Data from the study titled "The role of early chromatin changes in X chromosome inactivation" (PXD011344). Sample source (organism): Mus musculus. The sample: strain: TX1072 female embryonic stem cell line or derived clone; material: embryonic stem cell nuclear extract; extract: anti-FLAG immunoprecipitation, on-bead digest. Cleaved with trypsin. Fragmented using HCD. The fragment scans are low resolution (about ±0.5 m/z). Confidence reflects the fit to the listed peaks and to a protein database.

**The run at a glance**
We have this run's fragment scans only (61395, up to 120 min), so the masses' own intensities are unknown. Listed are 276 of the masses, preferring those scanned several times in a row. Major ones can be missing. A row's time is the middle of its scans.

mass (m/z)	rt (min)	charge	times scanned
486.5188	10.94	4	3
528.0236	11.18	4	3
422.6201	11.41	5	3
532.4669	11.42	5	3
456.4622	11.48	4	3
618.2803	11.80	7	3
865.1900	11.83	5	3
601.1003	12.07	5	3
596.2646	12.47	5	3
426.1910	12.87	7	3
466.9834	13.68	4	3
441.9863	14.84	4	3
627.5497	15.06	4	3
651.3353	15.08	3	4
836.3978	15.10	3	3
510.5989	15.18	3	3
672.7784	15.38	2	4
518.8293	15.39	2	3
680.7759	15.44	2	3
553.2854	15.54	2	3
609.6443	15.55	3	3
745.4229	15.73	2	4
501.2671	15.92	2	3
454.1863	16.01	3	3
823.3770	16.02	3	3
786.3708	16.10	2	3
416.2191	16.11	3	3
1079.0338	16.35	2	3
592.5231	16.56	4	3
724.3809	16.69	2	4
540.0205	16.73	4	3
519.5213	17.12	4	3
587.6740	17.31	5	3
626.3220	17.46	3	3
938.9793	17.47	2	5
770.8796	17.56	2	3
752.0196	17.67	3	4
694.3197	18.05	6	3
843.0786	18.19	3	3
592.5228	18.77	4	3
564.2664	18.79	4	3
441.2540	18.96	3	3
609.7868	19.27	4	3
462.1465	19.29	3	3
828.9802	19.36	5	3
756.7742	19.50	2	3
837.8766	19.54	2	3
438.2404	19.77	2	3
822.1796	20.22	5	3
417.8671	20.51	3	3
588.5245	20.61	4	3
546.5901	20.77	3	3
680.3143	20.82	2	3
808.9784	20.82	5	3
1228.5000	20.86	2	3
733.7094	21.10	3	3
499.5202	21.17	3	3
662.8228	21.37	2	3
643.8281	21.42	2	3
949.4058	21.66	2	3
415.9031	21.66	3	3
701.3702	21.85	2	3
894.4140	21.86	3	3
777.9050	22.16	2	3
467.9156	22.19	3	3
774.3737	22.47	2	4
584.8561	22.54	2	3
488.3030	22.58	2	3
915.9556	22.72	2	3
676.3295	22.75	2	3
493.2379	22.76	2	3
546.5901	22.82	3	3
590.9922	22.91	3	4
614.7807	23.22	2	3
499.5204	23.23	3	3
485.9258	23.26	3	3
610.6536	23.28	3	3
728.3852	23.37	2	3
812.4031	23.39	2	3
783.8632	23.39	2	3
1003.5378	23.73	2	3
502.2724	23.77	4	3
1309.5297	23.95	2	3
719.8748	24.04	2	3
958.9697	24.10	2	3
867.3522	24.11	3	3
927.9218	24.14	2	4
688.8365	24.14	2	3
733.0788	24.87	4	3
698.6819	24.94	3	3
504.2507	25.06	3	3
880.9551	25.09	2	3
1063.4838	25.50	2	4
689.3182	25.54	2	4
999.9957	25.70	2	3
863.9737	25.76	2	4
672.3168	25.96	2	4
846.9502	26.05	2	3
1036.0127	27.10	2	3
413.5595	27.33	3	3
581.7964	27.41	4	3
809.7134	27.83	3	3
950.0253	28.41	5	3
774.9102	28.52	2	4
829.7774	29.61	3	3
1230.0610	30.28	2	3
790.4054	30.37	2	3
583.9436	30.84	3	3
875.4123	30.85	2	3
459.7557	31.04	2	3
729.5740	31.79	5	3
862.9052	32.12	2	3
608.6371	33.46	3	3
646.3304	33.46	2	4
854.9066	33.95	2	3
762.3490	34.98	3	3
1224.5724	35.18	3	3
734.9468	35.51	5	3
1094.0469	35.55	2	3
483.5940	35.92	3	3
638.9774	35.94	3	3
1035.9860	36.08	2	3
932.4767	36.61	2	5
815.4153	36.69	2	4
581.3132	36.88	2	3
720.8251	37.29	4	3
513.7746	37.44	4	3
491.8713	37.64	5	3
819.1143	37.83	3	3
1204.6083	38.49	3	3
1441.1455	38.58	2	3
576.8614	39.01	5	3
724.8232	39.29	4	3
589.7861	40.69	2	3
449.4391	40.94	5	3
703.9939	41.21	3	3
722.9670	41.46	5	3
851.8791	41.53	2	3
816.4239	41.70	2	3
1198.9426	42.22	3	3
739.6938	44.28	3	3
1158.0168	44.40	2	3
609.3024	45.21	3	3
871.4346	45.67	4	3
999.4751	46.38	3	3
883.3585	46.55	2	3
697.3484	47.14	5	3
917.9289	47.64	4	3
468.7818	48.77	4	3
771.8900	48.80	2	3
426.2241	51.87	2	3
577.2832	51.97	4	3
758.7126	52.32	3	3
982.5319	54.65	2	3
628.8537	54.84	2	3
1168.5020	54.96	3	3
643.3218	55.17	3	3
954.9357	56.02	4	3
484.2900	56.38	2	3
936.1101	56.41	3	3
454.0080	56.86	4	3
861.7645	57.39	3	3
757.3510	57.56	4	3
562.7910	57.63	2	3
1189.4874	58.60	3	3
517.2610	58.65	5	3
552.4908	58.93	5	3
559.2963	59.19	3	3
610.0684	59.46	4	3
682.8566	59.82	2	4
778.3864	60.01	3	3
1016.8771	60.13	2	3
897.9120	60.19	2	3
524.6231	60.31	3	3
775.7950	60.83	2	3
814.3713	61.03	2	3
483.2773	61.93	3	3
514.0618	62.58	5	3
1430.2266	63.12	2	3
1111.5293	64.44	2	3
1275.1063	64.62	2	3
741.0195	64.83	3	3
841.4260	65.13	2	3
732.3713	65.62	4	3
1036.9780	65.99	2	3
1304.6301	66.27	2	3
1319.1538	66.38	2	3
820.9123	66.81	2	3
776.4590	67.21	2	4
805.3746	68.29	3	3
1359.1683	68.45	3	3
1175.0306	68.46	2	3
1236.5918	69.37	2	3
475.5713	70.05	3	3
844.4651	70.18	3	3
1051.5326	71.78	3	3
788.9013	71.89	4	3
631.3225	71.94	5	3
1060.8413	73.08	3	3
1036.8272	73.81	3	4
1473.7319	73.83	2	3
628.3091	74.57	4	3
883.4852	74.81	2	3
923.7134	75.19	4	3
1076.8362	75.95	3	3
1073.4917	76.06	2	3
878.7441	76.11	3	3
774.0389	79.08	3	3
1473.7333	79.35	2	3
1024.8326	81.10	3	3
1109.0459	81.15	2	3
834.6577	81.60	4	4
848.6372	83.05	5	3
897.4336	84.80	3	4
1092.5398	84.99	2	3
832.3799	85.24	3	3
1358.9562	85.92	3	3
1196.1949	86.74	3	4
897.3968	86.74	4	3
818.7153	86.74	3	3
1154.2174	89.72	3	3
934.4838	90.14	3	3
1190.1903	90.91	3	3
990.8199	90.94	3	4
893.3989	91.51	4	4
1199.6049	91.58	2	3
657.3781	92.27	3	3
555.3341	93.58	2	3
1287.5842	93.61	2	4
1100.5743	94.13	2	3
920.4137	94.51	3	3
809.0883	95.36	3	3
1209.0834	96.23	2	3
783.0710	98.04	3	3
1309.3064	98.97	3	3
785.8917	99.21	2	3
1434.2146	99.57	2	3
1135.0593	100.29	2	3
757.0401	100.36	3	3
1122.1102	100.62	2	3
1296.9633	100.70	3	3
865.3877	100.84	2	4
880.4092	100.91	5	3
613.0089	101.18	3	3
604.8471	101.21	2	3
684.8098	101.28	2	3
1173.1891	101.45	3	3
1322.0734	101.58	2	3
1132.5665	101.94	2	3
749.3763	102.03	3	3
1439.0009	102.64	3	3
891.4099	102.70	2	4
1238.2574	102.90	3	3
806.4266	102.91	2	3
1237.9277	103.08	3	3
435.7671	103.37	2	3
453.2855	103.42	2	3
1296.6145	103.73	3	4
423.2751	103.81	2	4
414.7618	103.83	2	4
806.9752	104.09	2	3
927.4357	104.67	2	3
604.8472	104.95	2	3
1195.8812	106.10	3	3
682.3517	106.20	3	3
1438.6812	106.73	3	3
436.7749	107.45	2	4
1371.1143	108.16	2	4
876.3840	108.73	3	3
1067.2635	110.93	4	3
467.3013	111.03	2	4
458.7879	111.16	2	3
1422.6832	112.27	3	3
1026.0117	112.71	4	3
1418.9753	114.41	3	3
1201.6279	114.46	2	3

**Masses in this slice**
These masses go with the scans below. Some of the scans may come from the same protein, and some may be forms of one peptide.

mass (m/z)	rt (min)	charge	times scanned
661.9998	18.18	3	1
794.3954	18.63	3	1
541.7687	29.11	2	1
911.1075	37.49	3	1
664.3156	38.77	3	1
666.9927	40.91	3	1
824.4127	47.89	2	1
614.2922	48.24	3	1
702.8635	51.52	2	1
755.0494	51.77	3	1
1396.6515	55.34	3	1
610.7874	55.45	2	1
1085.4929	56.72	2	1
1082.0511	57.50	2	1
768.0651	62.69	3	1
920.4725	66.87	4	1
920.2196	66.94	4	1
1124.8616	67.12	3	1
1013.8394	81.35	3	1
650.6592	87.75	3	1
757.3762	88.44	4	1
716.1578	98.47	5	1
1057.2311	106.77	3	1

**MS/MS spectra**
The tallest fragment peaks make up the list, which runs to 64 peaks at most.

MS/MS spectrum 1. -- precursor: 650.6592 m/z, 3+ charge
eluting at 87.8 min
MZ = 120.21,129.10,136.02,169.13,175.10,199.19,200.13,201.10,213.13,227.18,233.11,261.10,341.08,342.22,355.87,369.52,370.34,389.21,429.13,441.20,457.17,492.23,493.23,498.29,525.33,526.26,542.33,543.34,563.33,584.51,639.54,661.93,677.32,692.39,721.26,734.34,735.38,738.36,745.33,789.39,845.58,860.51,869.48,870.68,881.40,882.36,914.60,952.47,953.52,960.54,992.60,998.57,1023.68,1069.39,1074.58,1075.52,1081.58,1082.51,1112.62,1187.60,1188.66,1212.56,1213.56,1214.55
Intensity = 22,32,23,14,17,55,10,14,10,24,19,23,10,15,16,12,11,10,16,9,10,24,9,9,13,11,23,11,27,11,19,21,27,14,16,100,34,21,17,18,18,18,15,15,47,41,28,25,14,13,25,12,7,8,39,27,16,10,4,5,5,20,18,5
Possible peptides:
1. ILNSNPVMEAFGNACTLR [99%]
From: Unconventional myosin-XIX (Myo19, Q5SV80)
Fragment ions:
immonium F: 120.21
y1: 175.10
a2: 199.19
b2: 227.18
b3: 341.08
y3: 389.21
y8²⁺: 441.20
y4: 492.23
y4 M+1: 493.23
b5: 542.33
b5 M+1: 543.34
y5: 563.33
y6: 677.32
y7: 734.34
y7 M+1: 735.38
b7: 738.36
b8: 869.48
y8: 881.40
y9: 952.47
y9 M+1: 953.52
b9: 998.57
b10: 1069.39
y10: 1081.58
y10 M+1: 1082.51
a11: 1188.66
y11: 1212.56
y11 M+1: 1213.56

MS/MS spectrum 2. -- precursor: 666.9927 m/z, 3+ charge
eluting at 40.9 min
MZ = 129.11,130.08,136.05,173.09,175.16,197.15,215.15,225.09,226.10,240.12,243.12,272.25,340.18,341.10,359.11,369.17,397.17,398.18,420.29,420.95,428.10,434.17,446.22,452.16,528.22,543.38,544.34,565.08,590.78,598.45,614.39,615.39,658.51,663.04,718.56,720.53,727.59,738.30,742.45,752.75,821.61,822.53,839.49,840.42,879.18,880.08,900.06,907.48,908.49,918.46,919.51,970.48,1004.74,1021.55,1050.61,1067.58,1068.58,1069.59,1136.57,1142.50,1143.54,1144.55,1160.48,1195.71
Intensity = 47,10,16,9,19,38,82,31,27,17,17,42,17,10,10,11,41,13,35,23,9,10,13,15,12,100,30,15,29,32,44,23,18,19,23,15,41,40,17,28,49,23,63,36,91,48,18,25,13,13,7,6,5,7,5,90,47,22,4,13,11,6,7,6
Possible peptides:
1. ELDGMEEKPMPQAPGTLR [99%]
From: Unconventional myosin-XIX (Myo19, Q5SV80)
Fragment ions:
y1: 175.16
a2: 215.15
b2-H2O: 225.09
b2: 243.12
y5²⁺: 272.25
b3-H2O: 340.18
b4-H2O: 397.17
b4-H2O M+1: 398.18
y8²⁺: 420.29
y4: 446.22
b5-H2O: 528.22
y5: 543.38
y5 M+1: 544.34
y11²⁺: 598.45
y6: 614.39
y6 M+1: 615.39
y12²⁺: 663.04
y13-H2O²⁺: 718.56
y13²⁺: 727.59
y7: 742.45
y15²⁺: 821.61
y8: 839.49
y8 M+1: 840.42
y16²⁺: 879.18
y9: 970.48
y10-NH3: 1050.61
y10: 1067.58
y10 M+1: 1068.58
b10-H2O: 1142.50
b10-H2O M+1: 1143.54
b10: 1160.48
y11: 1195.71

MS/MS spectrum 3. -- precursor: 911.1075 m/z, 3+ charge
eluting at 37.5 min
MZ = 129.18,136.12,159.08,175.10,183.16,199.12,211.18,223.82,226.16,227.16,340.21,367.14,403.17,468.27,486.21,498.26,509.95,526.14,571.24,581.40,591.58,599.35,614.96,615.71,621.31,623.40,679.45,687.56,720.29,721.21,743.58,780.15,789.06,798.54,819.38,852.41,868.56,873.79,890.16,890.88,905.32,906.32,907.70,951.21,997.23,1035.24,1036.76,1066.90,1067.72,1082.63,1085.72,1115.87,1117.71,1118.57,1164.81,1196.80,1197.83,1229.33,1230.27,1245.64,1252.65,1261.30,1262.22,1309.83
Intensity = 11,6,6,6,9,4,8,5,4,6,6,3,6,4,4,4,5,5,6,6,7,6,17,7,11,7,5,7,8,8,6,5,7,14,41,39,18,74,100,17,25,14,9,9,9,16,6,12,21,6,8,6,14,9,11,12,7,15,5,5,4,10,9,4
Possible peptides:
1. LPEGTTPEKYLGAEYM[+15.9949]QSVGNM[+15.9949]RK [99%]
From: Serotransferrin (Tf, Q921I1)
Fragment ions:
y1-H2O: 129.18
immonium Y: 136.12
a2: 183.16
b2: 211.18
b3: 340.21
b5: 498.26
b6-H2O: 581.40
b6: 599.35
y5: 621.31
y10²⁺: 623.40
y6: 720.29
y23³⁺: 873.79
y15²⁺: 890.16
parent-H2O³⁺: 905.32
y18²⁺: 1066.90
y9: 1082.63
y19²⁺: 1117.71
y21²⁺: 1196.80
y10: 1245.64
y22²⁺: 1261.30
y23²⁺: 1309.83

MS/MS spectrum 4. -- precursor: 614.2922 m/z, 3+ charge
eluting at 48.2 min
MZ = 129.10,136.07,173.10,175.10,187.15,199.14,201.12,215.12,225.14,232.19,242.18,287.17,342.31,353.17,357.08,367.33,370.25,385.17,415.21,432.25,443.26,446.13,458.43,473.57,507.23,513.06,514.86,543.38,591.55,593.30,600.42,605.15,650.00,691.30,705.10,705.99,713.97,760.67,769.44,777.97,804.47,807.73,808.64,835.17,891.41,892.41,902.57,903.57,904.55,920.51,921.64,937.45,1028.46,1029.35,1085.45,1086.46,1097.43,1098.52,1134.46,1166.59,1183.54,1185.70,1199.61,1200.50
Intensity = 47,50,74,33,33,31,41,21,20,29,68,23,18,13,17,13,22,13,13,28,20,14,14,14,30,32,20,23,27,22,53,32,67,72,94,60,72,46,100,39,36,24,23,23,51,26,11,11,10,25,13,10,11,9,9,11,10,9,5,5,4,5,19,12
Possible peptides:
1. [+42.0106]-MLQQVNGHSLGSDAEGR [99%]
From: Unconventional myosin-XIX (Myo19, Q5SV80)
Fragment ions:
y1: 175.10
y2-NH3: 215.12
y2: 232.19
b2: 287.17
b3: 415.21
y4: 432.25
y9²⁺: 446.13
y10²⁺: 514.86
y11²⁺ or b4: 543.38
y12²⁺: 600.42
y13²⁺: 650.00
y7: 691.30
b13²⁺ or y14-H2O²⁺: 705.10
y14²⁺: 713.97
y15²⁺: 777.97
y8: 804.47
y9: 891.41
y9 M+1: 892.41
y10: 1028.46
y11: 1085.45
y12: 1199.61
y12 M+1: 1200.50

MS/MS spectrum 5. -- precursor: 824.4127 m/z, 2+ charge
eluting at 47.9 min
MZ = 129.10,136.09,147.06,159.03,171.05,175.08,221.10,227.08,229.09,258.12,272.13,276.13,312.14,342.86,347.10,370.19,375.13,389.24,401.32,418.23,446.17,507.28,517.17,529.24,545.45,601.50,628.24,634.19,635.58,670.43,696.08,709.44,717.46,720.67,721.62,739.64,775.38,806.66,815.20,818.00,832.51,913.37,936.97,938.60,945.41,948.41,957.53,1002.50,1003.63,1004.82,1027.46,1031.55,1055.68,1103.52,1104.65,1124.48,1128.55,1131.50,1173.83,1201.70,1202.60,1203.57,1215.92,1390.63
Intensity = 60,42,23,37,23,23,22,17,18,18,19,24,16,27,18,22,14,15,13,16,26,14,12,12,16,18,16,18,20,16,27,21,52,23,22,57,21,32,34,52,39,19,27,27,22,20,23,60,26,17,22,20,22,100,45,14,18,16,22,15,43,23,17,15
Possible peptides:
1. VASGMVTGLDHYIER [99%]
From: KN motif and ankyrin repeat domains 1 (Kank1, E9Q238)
Fragment ions:
immonium Y: 136.09
b2: 171.05
y1: 175.08
b3: 258.12
a5: 418.23
b5: 446.17
a6: 517.17
b7-H2O: 628.24
y12²⁺: 696.08
y5: 717.46
y13²⁺: 739.64
parent-H2O²⁺: 815.20
y6: 832.51
b10-H2O: 913.37
y7: 945.41
y8: 1002.50
y8 M+1: 1003.63
y9: 1103.52
y9 M+1: 1104.65
y10: 1202.60
y10 M+1: 1203.57
y12: 1390.63

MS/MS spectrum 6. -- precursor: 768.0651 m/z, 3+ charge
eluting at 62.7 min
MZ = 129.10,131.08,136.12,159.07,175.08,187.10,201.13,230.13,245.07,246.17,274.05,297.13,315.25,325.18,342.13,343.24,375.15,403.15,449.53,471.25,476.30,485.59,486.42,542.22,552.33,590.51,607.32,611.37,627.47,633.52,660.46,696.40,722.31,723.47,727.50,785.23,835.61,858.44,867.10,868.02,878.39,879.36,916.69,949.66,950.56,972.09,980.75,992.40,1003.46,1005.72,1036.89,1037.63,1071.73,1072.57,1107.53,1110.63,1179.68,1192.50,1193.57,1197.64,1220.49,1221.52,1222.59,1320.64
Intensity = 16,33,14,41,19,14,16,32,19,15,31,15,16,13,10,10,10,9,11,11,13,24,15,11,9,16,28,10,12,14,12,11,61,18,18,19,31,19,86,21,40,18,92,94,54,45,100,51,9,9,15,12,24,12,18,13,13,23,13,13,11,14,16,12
Possible peptides:
1. AGTLQVGDRVLSINGVDMTEAR [99%]
From: Protein scribble homolog (Scrib, Q80U72)
Fragment ions:
b2: 129.10
y1: 175.08
b3: 230.13
y2: 246.17
b4-H2O: 325.18
b4: 343.24
y3: 375.15
b5: 471.25
y4: 476.30
b6-H2O: 552.33
b12-H2O²⁺: 590.51
y5: 607.32
y17³⁺: 611.37
b7: 627.47
y6: 722.31
y6 M+1: 723.47
y16²⁺: 867.10
y8: 878.39
y8 M+1: 879.36
y17²⁺: 916.69
y18²⁺: 980.75
y9: 992.40
y19²⁺: 1036.89
b11: 1110.63
b12-H2O: 1179.68
y11: 1192.50
y11 M+1: 1193.57
b12: 1197.64

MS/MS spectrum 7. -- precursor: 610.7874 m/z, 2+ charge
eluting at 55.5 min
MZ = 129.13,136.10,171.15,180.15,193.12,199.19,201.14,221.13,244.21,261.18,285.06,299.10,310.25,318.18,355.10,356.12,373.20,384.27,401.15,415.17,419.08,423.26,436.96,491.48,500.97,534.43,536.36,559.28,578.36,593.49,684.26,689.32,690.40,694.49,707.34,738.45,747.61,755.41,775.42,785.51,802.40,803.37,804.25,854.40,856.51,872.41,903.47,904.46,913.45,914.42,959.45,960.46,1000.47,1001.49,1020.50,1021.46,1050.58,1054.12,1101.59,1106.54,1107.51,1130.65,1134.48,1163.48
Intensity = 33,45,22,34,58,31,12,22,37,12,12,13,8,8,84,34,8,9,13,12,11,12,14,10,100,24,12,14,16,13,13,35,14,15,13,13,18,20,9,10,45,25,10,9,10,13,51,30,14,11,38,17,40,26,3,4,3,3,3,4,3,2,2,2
Possible peptides:
1. GYPTICYFEK [99%]
From: Protein disulfide-isomerase A5 (Pdia5, Q921X9)
Fragment ions:
y1-H2O: 129.13
immonium Y: 136.10
a2: 193.12
b2: 221.13
b3: 318.18
b4-H2O: 401.15
b4: 419.08
y3: 423.26
y8²⁺: 500.97
y5: 689.32
y5 M+1: 690.40
y6: 802.40
y6 M+1: 803.37
y7: 903.47
y7 M+1: 904.46
y8: 1000.47
y8 M+1: 1001.49
y9: 1163.48

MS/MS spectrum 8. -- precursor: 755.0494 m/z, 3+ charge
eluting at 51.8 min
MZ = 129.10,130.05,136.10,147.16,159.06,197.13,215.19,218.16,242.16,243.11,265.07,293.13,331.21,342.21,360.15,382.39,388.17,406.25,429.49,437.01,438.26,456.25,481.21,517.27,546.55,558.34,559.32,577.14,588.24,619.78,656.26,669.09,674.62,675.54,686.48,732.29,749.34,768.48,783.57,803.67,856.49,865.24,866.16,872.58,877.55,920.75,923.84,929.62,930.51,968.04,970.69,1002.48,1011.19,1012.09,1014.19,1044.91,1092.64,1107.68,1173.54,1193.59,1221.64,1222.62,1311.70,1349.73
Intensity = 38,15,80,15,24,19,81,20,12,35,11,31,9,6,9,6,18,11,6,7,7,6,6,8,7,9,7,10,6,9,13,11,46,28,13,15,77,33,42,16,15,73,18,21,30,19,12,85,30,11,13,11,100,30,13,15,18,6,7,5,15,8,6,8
Possible peptides:
1. ELYEYCIKEGYADKNLIAK [99%]
From: Protein BUD31 homolog (Bud31, Q6PGH1)
Fragment ions:
y1-H2O: 129.10
immonium Y: 136.10
y1: 147.16
a2: 215.19
y2: 218.16
b2: 243.11
y3: 331.21
b3-H2O: 388.17
b3: 406.25
y8²⁺: 437.01
b4-H2O: 517.27
y5: 558.34
y15³⁺ or b9-H2O²⁺: 577.14
y17³⁺: 674.62
y6: 686.48
y13²⁺ or b12²⁺: 732.29
parent-H2O³⁺: 749.34
y14²⁺: 783.57
y15²⁺: 865.24
y8: 872.58
y16²⁺: 929.62
y17²⁺: 1011.19
y10: 1092.64
y11: 1221.64
y11 M+1: 1222.62
y12: 1349.73

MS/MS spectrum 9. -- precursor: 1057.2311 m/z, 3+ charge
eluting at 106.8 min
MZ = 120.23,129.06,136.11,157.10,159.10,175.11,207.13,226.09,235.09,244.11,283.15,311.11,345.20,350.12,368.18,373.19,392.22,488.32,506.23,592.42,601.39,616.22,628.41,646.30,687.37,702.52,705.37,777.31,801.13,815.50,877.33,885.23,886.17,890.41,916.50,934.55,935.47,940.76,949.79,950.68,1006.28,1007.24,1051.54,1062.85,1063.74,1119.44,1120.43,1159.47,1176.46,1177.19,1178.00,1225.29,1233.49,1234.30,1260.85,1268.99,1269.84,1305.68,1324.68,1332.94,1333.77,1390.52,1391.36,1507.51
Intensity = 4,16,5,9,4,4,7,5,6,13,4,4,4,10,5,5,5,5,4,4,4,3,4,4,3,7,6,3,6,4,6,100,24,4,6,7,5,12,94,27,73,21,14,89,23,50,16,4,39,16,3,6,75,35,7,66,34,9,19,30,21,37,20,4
Possible peptides:
1. GVSFDQANNLLIEPARIEEEELTLTIVR [99%]
From: Protein scribble homolog (Scrib, Q80U72)
Fragment ions:
immonium F: 120.23
a2: 129.06
b2: 157.10
y1: 175.11
b3-H2O: 226.09
b3: 244.11
b4-H2O: 373.19
y4: 488.32
b5: 506.23
y5: 601.39
b6-H2O: 616.22
b7-H2O: 687.37
y6: 702.52
b7: 705.37
y7: 815.50
y15²⁺: 885.23
b9-NH3: 916.50
y16-H2O²⁺: 940.76
y16²⁺: 949.79
y17²⁺: 1006.28
parent-H2O³⁺: 1051.54
y18²⁺: 1062.85
y19²⁺: 1119.44
b11: 1159.47
y20²⁺: 1176.46
y21²⁺: 1233.49
y22²⁺: 1268.99
y23²⁺: 1332.94
y24²⁺: 1390.52
y26²⁺: 1507.51

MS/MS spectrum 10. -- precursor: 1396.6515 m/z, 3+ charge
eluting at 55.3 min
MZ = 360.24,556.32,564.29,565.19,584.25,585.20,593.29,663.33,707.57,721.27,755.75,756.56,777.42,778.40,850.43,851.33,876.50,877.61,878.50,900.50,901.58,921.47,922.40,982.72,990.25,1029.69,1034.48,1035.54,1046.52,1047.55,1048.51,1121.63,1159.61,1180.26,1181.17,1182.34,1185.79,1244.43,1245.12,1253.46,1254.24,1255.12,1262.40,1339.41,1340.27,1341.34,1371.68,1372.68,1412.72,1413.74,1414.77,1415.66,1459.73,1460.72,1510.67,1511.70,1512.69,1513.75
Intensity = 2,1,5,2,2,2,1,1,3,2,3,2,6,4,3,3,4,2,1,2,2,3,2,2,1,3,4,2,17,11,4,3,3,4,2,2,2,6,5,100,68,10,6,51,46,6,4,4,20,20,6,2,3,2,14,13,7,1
Possible peptides: unidentified

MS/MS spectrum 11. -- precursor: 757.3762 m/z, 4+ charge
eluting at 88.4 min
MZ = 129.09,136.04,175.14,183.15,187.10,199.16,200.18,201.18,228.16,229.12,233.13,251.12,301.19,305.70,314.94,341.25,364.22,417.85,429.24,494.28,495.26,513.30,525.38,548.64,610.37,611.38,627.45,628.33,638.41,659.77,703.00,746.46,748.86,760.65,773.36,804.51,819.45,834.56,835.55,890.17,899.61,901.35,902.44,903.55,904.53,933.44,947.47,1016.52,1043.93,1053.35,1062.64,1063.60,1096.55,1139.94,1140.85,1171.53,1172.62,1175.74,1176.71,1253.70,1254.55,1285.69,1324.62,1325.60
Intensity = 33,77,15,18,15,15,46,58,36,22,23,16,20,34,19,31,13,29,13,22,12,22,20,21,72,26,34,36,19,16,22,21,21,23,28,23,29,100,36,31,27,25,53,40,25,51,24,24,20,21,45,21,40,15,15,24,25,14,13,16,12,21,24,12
Possible peptides:
1. SVAHMCVECGSLLSPLLEKPPPSWSAMR picked at isotope +1 [25%]
From: DNA-directed RNA polymerase I subunit RPA2 (Polr1b, P70700), if the peptide is right
Fragment ions:
y1: 175.14
b2: 187.10
y7²⁺: 417.85
b8²⁺: 429.24
b15-H2O²⁺: 748.86
y7: 834.56
y7 M+1: 835.55
y26³⁺: 947.47
b21²⁺: 1096.55
y11: 1285.69

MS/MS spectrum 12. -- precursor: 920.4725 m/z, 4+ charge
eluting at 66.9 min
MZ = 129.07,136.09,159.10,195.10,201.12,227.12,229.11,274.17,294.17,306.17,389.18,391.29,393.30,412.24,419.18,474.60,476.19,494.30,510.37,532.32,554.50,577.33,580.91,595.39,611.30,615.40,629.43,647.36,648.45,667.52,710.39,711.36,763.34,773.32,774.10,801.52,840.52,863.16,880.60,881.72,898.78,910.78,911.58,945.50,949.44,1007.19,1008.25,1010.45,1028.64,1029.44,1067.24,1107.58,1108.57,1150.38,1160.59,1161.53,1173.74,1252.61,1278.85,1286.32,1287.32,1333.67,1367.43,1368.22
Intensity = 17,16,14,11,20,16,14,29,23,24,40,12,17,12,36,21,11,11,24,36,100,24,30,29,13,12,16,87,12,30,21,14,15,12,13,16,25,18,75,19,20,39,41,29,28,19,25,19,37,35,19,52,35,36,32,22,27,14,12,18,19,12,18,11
Possible peptides:
1. GHVVTTPPGVPGPVAALHVMGGTPDPEPGGWVTPHTR picked at isotope +1 [90%]
From: ATPase family gene 2 protein homolog B (Afg2b, A0A7N9VSG0)
Fragment ions:
immonium W: 159.10
b2: 195.10
b3: 294.17
y5²⁺: 306.17
b4: 393.30
b5: 494.30
y4: 510.37
y10²⁺: 554.50
b6-H2O: 577.33
b6: 595.39
y5: 611.30
y12²⁺: 667.52
y6: 710.39
b10: 945.50
y9: 1010.45
y31³⁺: 1028.64
b23²⁺: 1067.24
y10: 1107.58
y10 M+1: 1108.57
b27²⁺: 1286.32
y12: 1333.67
y27²⁺: 1367.43

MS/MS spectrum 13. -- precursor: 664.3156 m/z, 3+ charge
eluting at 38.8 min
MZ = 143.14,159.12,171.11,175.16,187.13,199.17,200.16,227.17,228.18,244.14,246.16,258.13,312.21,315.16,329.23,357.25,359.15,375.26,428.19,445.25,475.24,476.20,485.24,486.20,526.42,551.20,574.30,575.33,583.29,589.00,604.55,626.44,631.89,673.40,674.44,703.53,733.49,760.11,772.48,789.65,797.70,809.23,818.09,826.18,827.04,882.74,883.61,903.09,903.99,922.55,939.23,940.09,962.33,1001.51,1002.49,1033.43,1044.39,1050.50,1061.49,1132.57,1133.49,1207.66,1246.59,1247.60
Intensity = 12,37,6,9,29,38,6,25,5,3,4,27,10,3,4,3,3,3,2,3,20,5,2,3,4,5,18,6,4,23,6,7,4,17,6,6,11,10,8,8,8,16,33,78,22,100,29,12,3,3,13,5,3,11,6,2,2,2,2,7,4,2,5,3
Possible peptides:
1. SVAVGSDENMNDVVVYHR [99%]
From: KN motif and ankyrin repeat domains 1 (Kank1, E9Q238)
Fragment ions:
a2: 159.12
y1: 175.16
b2: 187.13
b3: 258.13
y2: 312.21
a4: 329.23
b4: 357.25
y3: 475.24
y3 M+1: 476.20
y4: 574.30
y4 M+1: 575.33
y5: 673.40
y5 M+1: 674.44
y6: 772.48
y13²⁺: 789.65
y14²⁺: 818.09
y16²⁺: 903.09
y8: 1001.51
y8 M+1: 1002.49
y9: 1132.57
y9 M+1: 1133.49
y10: 1246.59
y10 M+1: 1247.60

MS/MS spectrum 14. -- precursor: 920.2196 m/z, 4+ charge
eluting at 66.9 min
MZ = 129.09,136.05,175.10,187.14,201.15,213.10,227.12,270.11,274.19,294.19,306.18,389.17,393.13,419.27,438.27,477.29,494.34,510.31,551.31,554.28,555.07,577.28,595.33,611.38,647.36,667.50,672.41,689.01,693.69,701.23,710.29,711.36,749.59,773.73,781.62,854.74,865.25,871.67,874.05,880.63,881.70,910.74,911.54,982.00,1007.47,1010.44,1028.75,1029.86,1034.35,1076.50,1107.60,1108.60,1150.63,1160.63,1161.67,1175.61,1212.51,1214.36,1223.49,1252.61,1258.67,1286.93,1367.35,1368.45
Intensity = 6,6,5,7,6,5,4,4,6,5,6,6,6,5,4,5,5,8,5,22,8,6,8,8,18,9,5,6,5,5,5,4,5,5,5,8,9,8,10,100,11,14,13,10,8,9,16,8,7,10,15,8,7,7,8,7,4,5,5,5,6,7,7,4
Possible peptides:
1. GHVVTTPPGVPGPVAALHVMGGTPDPEPGGWVTPHTR [90%]
From: ATPase family gene 2 protein homolog B (Afg2b, A0A7N9VSG0)
Fragment ions:
y1: 175.10
b3: 294.19
y5²⁺: 306.18
b4: 393.13
b5: 494.34
y4: 510.31
y10²⁺: 554.28
b6-H2O: 577.28
b6: 595.33
y5: 611.38
y12²⁺: 667.50
y17²⁺: 880.63
y9: 1010.44
y31³⁺: 1028.75
y10: 1107.60
y10 M+1: 1108.60
y27²⁺: 1367.35

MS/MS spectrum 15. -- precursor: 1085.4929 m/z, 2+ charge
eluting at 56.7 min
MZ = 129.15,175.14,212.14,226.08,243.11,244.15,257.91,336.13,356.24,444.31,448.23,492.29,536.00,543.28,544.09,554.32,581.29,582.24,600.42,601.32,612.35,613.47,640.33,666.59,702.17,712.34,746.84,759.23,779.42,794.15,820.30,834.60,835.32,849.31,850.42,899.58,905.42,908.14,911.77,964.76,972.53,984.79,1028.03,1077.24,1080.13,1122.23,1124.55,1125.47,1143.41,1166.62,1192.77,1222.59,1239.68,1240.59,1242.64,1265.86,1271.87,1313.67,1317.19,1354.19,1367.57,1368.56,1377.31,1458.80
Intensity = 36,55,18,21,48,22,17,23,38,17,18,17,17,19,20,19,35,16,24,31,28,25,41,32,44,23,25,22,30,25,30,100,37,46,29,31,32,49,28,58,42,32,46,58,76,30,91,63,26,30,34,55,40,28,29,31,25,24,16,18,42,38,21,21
Possible peptides:
1. IELFHYQDGAFHMQYDR [99%]
From: Protein disulfide-isomerase A5 (Pdia5, Q921X9)
Fragment ions:
y1: 175.14
b2-NH3: 226.08
b2: 243.11
b3: 356.24
y4: 581.29
y4 M+1: 582.24
a5: 612.35
b5: 640.33
y5: 712.34
y13²⁺: 834.60
y6: 849.31
y6 M+1: 850.42
y14²⁺: 908.14
y15²⁺: 964.76
y9: 1124.55
y9 M+1: 1125.47
y10: 1239.68
y10 M+1: 1240.59
y11: 1367.57
y11 M+1: 1368.56
b12: 1458.80

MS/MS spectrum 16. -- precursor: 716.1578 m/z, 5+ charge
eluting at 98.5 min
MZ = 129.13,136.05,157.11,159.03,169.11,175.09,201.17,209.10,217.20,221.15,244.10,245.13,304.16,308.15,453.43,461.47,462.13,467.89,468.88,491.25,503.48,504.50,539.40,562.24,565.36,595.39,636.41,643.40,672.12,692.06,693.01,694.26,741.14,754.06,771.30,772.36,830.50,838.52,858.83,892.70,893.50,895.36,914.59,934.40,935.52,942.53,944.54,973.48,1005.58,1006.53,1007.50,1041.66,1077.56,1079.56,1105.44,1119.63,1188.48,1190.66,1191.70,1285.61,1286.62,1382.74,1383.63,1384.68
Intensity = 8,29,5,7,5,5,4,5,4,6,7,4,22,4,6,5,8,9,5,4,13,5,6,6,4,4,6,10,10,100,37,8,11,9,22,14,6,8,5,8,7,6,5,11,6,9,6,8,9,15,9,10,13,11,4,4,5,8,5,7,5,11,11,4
Possible peptides:
1. AHVDSFNYAALEGLSHAVQAIPPFEFAFKDER [99%]
From: DNA-directed RNA polymerase I subunit RPA2 (Polr1b, P70700)
Fragment ions:
immonium Y: 136.05
y1-H2O: 157.11
y1: 175.09
b2: 209.10
y2: 304.16
b3: 308.15
b8²⁺: 467.89
b9²⁺: 503.48
y10²⁺: 643.40
y11²⁺: 692.06
y5: 694.26
y20³⁺: 754.06
b7: 771.30
b7 M+1: 772.36
b17²⁺: 892.70
b8: 934.40
b8 M+1: 935.52
b9: 1005.58
y8 or b20²⁺: 1041.66
y9: 1188.48
y10: 1285.61
y11: 1382.74
y11 M+1: 1383.63

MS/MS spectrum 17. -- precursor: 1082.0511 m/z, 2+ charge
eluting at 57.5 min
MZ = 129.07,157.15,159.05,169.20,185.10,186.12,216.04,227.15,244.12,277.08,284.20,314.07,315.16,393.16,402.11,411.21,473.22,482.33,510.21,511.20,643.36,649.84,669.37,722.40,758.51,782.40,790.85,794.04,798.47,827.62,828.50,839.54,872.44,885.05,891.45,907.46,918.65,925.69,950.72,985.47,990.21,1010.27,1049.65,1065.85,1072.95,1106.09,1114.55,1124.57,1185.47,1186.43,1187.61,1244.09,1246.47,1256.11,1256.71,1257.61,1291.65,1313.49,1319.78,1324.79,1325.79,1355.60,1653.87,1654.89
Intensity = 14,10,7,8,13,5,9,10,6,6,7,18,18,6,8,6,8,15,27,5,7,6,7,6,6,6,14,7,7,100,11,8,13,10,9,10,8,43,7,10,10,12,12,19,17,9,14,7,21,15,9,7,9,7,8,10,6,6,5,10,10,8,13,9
Possible peptides:
1. SPEPVPGSGVAAEIGGDAVASPAK [99%]
From: Uracil-DNA glycosylase (Ung, P97931)
Fragment ions:
y1-H2O: 129.07
a2: 157.15
b2: 185.10
b3: 314.07
y3: 315.16
b4-H2O: 393.16
y4: 402.11
b4: 411.21
y5: 473.22
b5: 510.21
b5 M+1: 511.20
y7: 643.36
y15-H2O²⁺: 669.37
y8: 758.51
y9-NH3: 798.47
y19²⁺: 827.62
y10: 872.44
b10: 907.46
y21²⁺: 925.69
y11: 985.47
y22²⁺: 990.21
parent-H2O²⁺: 1072.95
y12: 1114.55
y13: 1185.47
y13 M+1: 1186.43
y14: 1256.71
b14: 1291.65
y15: 1355.60
y19: 1653.87
y19 M+1: 1654.89

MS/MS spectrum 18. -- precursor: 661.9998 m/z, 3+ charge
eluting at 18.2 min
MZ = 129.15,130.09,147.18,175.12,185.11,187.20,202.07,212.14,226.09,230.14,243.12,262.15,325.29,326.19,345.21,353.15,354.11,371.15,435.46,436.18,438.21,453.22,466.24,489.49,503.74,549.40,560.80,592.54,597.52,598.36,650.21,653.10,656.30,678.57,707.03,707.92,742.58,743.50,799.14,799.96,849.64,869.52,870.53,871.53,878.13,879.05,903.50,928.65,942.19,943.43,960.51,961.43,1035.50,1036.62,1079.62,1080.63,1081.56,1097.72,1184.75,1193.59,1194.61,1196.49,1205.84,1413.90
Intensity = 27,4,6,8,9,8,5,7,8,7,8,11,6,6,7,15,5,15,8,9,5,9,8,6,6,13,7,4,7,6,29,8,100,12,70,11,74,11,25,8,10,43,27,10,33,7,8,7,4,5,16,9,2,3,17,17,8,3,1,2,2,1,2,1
Possible peptides:
1. QTGTLAGGGGSHGGSAELSALR [99%]
From: Angiomotin-like protein 2 (Amotl2, Q8K371)
Fragment ions:
y1: 175.12
a2: 202.07
b2-H2O: 212.14
b2: 230.14
b4-NH3: 371.15
b12-H2O²⁺: 503.74
y11²⁺: 549.40
y14²⁺: 650.21
parent-H2O³⁺: 656.30
y15²⁺: 678.57
y16²⁺: 707.03
y17²⁺: 742.58
y18²⁺: 799.14
y19²⁺: 849.64
y20²⁺: 878.13
y9: 903.50
y21²⁺: 928.65
y10-NH3: 943.43
y10: 960.51
y10 M+1: 961.43
y11-H2O: 1079.62
y11: 1097.72
y12: 1184.75

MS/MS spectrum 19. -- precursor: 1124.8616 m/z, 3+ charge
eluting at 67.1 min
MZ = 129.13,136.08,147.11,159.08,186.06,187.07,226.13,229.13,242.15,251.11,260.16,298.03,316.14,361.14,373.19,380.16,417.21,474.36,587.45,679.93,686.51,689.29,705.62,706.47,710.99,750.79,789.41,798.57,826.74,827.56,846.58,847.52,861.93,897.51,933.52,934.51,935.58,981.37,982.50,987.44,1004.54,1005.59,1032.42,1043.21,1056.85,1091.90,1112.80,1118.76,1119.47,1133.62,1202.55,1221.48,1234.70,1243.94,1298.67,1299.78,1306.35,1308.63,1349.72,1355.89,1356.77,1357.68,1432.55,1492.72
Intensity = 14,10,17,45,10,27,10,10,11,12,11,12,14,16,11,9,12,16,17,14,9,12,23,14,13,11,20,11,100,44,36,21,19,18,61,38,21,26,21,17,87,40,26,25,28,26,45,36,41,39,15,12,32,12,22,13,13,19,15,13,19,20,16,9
Possible peptides:
1. SVETCDRSVGVEVSVCETGSNTEASGSDLTLLK [99%]
From: KN motif and ankyrin repeat domains 1 (Kank1, E9Q238)
Fragment ions:
y1-H2O: 129.13
y1: 147.11
a2: 159.08
b2: 187.07
y2-H2O: 242.15
y2: 260.16
b3: 316.14
y3: 373.19
b4: 417.21
y4: 474.36
y5: 587.45
y7: 789.41
y8: 846.58
y8 M+1: 847.52
y17²⁺: 861.93
y9: 933.52
y9 M+1: 934.51
y10: 1004.54
y10 M+1: 1005.59
parent-H2O³⁺: 1118.76
y11: 1133.62
y12: 1234.70
y15: 1492.72

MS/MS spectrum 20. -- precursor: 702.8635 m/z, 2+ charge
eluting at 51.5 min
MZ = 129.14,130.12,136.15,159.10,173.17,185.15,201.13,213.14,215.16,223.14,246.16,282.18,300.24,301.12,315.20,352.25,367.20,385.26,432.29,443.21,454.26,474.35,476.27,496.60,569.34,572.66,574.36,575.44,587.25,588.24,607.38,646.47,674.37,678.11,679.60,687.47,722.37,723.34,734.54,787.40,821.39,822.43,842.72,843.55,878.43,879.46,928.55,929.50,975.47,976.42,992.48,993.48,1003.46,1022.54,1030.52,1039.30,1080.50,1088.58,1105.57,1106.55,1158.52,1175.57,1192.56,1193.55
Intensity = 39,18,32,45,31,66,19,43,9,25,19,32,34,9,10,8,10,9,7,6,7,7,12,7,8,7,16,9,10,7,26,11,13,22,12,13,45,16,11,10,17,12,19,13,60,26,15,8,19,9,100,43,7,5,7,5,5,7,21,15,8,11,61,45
Against scan 6, this peptide measures about 897.46 Da lighter. Shared peaks include scan 6's y2, y4, y5, y6, y8, y9 and y11. Moved by the same mass: scan 6's b11 to 213.14 (b2 here), b12 to 300.24 (b3 here).
Possible peptides:
1. VLSINGVDMTEAR [99%]
From: Protein scribble homolog (Scrib, Q80U72)
Fragment ions:
a2: 185.15
b2: 213.14
y2: 246.16
b3-H2O: 282.18
b3: 300.24
a4: 385.26
y4: 476.27
y5: 607.38
y6: 722.37
y6 M+1: 723.34
y7: 821.39
y8: 878.43
y8 M+1: 879.46
y9-NH3: 975.47
y9-NH3 M+1: 976.42
y9: 992.48
y9 M+1: 993.48
b10: 1030.52
y10-NH3: 1088.58
y10: 1105.57
y10 M+1: 1106.55
y11-NH3: 1175.57
y11: 1192.56
y11 M+1: 1193.55

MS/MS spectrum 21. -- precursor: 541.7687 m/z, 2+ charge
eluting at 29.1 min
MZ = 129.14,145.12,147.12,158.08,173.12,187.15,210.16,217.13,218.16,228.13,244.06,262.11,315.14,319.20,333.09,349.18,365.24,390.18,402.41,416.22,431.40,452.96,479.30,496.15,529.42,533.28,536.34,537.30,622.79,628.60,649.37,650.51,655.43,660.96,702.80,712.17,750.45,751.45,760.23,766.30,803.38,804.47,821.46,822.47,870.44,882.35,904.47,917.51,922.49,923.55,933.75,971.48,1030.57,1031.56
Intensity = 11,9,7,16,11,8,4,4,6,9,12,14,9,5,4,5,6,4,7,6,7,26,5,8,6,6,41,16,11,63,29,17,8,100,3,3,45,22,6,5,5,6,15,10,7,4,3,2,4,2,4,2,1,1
Possible peptides:
1. GCTATLGNFAK [99%]
From: Small ribosomal subunit protein uS5 (Rps2, P25444)
Fragment ions:
y1-H2O: 129.14
y1: 147.12
y2: 218.16
b3-H2O: 244.06
b3: 262.11
b4-H2O: 315.14
b4: 333.09
y3: 365.24
b5-H2O: 416.22
y9-H2O²⁺: 452.96
y4: 479.30
y5: 536.34
y5 M+1: 537.30
y6: 649.37
y7: 750.45
y7 M+1: 751.45
y8-H2O: 803.38
y8-NH3: 804.47
y8: 821.46
y8 M+1: 822.47
y9-H2O: 904.47
y9: 922.49
y9 M+1: 923.55

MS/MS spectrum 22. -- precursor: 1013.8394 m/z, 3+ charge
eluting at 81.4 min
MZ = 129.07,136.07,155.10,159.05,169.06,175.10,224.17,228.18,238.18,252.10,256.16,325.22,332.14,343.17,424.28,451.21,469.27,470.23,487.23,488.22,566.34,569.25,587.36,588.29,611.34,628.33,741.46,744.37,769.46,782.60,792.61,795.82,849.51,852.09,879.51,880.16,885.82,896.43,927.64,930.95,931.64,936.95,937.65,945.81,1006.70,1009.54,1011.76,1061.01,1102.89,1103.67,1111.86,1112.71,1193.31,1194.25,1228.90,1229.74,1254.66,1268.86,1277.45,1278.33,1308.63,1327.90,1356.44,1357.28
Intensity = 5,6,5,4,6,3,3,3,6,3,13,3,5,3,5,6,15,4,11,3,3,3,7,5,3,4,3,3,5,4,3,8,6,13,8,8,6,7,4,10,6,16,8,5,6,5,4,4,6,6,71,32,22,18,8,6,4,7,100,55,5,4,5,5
Possible peptides:
1. SGSPGTPAYPLSDLLFQSYQERELQQK [90%]
From: Coiled-coil domain-containing protein 97 (Ccdc97, Q9DBT3)
Fragment ions:
immonium Y: 136.07
b6-H2O: 469.27
b6-H2O M+1: 470.23
b6: 487.23
b6 M+1: 488.22
y9²⁺: 611.34
y5-NH3: 628.33
y21³⁺: 852.09
y22-H2O³⁺: 879.51
y24-H2O³⁺: 930.95
y24³⁺: 936.95
y16²⁺: 1006.70
y18²⁺: 1111.86
y19²⁺: 1193.31
y20²⁺: 1228.90
y21²⁺: 1277.45
y10: 1308.63
y22²⁺: 1327.90
y23²⁺: 1356.44

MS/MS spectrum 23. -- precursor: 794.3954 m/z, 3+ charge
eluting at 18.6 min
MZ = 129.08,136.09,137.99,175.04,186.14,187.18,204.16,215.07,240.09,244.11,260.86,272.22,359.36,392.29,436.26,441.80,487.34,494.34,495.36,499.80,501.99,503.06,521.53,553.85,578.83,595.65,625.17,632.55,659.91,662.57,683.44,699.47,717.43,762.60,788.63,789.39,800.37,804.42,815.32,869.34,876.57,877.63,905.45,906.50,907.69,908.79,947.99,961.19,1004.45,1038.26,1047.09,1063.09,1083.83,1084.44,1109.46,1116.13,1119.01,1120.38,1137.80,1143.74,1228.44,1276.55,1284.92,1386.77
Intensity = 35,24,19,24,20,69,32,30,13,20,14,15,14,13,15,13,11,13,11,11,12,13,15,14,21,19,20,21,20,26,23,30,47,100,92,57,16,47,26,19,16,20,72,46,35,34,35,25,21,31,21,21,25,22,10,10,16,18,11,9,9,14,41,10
Possible peptides:
1. TLGESGVKQDSSTSVTSPVETSGK [99%]
From: NK-tumor recognition protein (Nktr, P30415)
Fragment ions:
y1-H2O: 129.08
y2-H2O: 186.14
a2: 187.18
y2: 204.16
b2: 215.07
a3: 244.11
b3: 272.22
y7²⁺: 359.36
y4: 392.29
b12²⁺: 595.65
y7: 717.43
parent-H2O³⁺: 788.63
y8: 804.42
y17²⁺: 869.34
y9: 905.45
y9 M+1: 906.50
y10: 1004.45
b11-H2O or y22²⁺: 1084.44

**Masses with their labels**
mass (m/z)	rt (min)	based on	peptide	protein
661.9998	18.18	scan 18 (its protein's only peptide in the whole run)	QTGTLAGGGGSHGGSAELSALR	Amotl2 (rests on one peptide)
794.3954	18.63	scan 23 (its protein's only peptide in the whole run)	TLGESGVKQDSSTSVTSPVETSGK	Nktr (rests on one peptide)
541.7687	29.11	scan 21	GCTATLGNFAK	Rps2
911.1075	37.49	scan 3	LPEGTTPEKYLGAEYM[+15.9949]QSVGNM[+15.9949]RK	Tf
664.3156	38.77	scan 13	SVAVGSDENMNDVVVYHR	Kank1
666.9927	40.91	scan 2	ELDGMEEKPMPQAPGTLR	Myo19
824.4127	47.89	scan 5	VASGMVTGLDHYIER	Kank1
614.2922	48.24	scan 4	[+42.0106]-MLQQVNGHSLGSDAEGR	Myo19
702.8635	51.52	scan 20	VLSINGVDMTEAR	Scrib
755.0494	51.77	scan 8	ELYEYCIKEGYADKNLIAK	Bud31
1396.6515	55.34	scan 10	unassigned	-
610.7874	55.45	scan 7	GYPTICYFEK	Pdia5
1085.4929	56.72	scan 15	IELFHYQDGAFHMQYDR	Pdia5
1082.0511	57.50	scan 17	SPEPVPGSGVAAEIGGDAVASPAK	Ung
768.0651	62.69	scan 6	AGTLQVGDRVLSINGVDMTEAR	Scrib
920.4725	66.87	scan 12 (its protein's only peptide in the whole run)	GHVVTTPPGVPGPVAALHVMGGTPDPEPGGWVTPHTR picked at isotope +1	Afg2b (rests on one peptide)
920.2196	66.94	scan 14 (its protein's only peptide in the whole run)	GHVVTTPPGVPGPVAALHVMGGTPDPEPGGWVTPHTR	Afg2b (rests on one peptide)
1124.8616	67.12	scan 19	SVETCDRSVGVEVSVCETGSNTEASGSDLTLLK	Kank1
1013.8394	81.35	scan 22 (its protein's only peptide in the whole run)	SGSPGTPAYPLSDLLFQSYQERELQQK	Ccdc97 (rests on one peptide)
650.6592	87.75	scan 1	ILNSNPVMEAFGNACTLR	Myo19
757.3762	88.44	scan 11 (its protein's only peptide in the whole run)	SVAHMCVECGSLLSPLLEKPPPSWSAMR picked at isotope +1 (only a guess)	Polr1b, if the peptide is right (rests on one peptide)
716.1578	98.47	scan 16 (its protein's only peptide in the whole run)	AHVDSFNYAALEGLSHAVQAIPPFEFAFKDER	Polr1b (rests on one peptide)
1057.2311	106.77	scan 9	GVSFDQANNLLIEPARIEEEELTLTIVR	Scrib

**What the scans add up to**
- Scans 1, 2 and 4: 3 peptides of Unconventional myosin-XIX (Myo19, Q5SV80). These scans cover residues 1-17, 172-189 and 831-848 of its 963 residues.
- Scans 5, 13 and 19: 3 peptides of KN motif and ankyrin repeat domains 1 (Kank1, E9Q238). These scans cover residues 405-422, 590-622 and 821-835 of its 1360 residues.
- Scans 6, 9 and 20: 3 peptides of Protein scribble homolog (Scrib, Q80U72). These scans cover residues 692-719 and 892-913 of its 1665 residues.
- Scans 7 and 15: 2 peptides of Protein disulfide-isomerase A5 (Pdia5, Q921X9). These scans cover residues 106-122 and 224-233 of its 517 residues.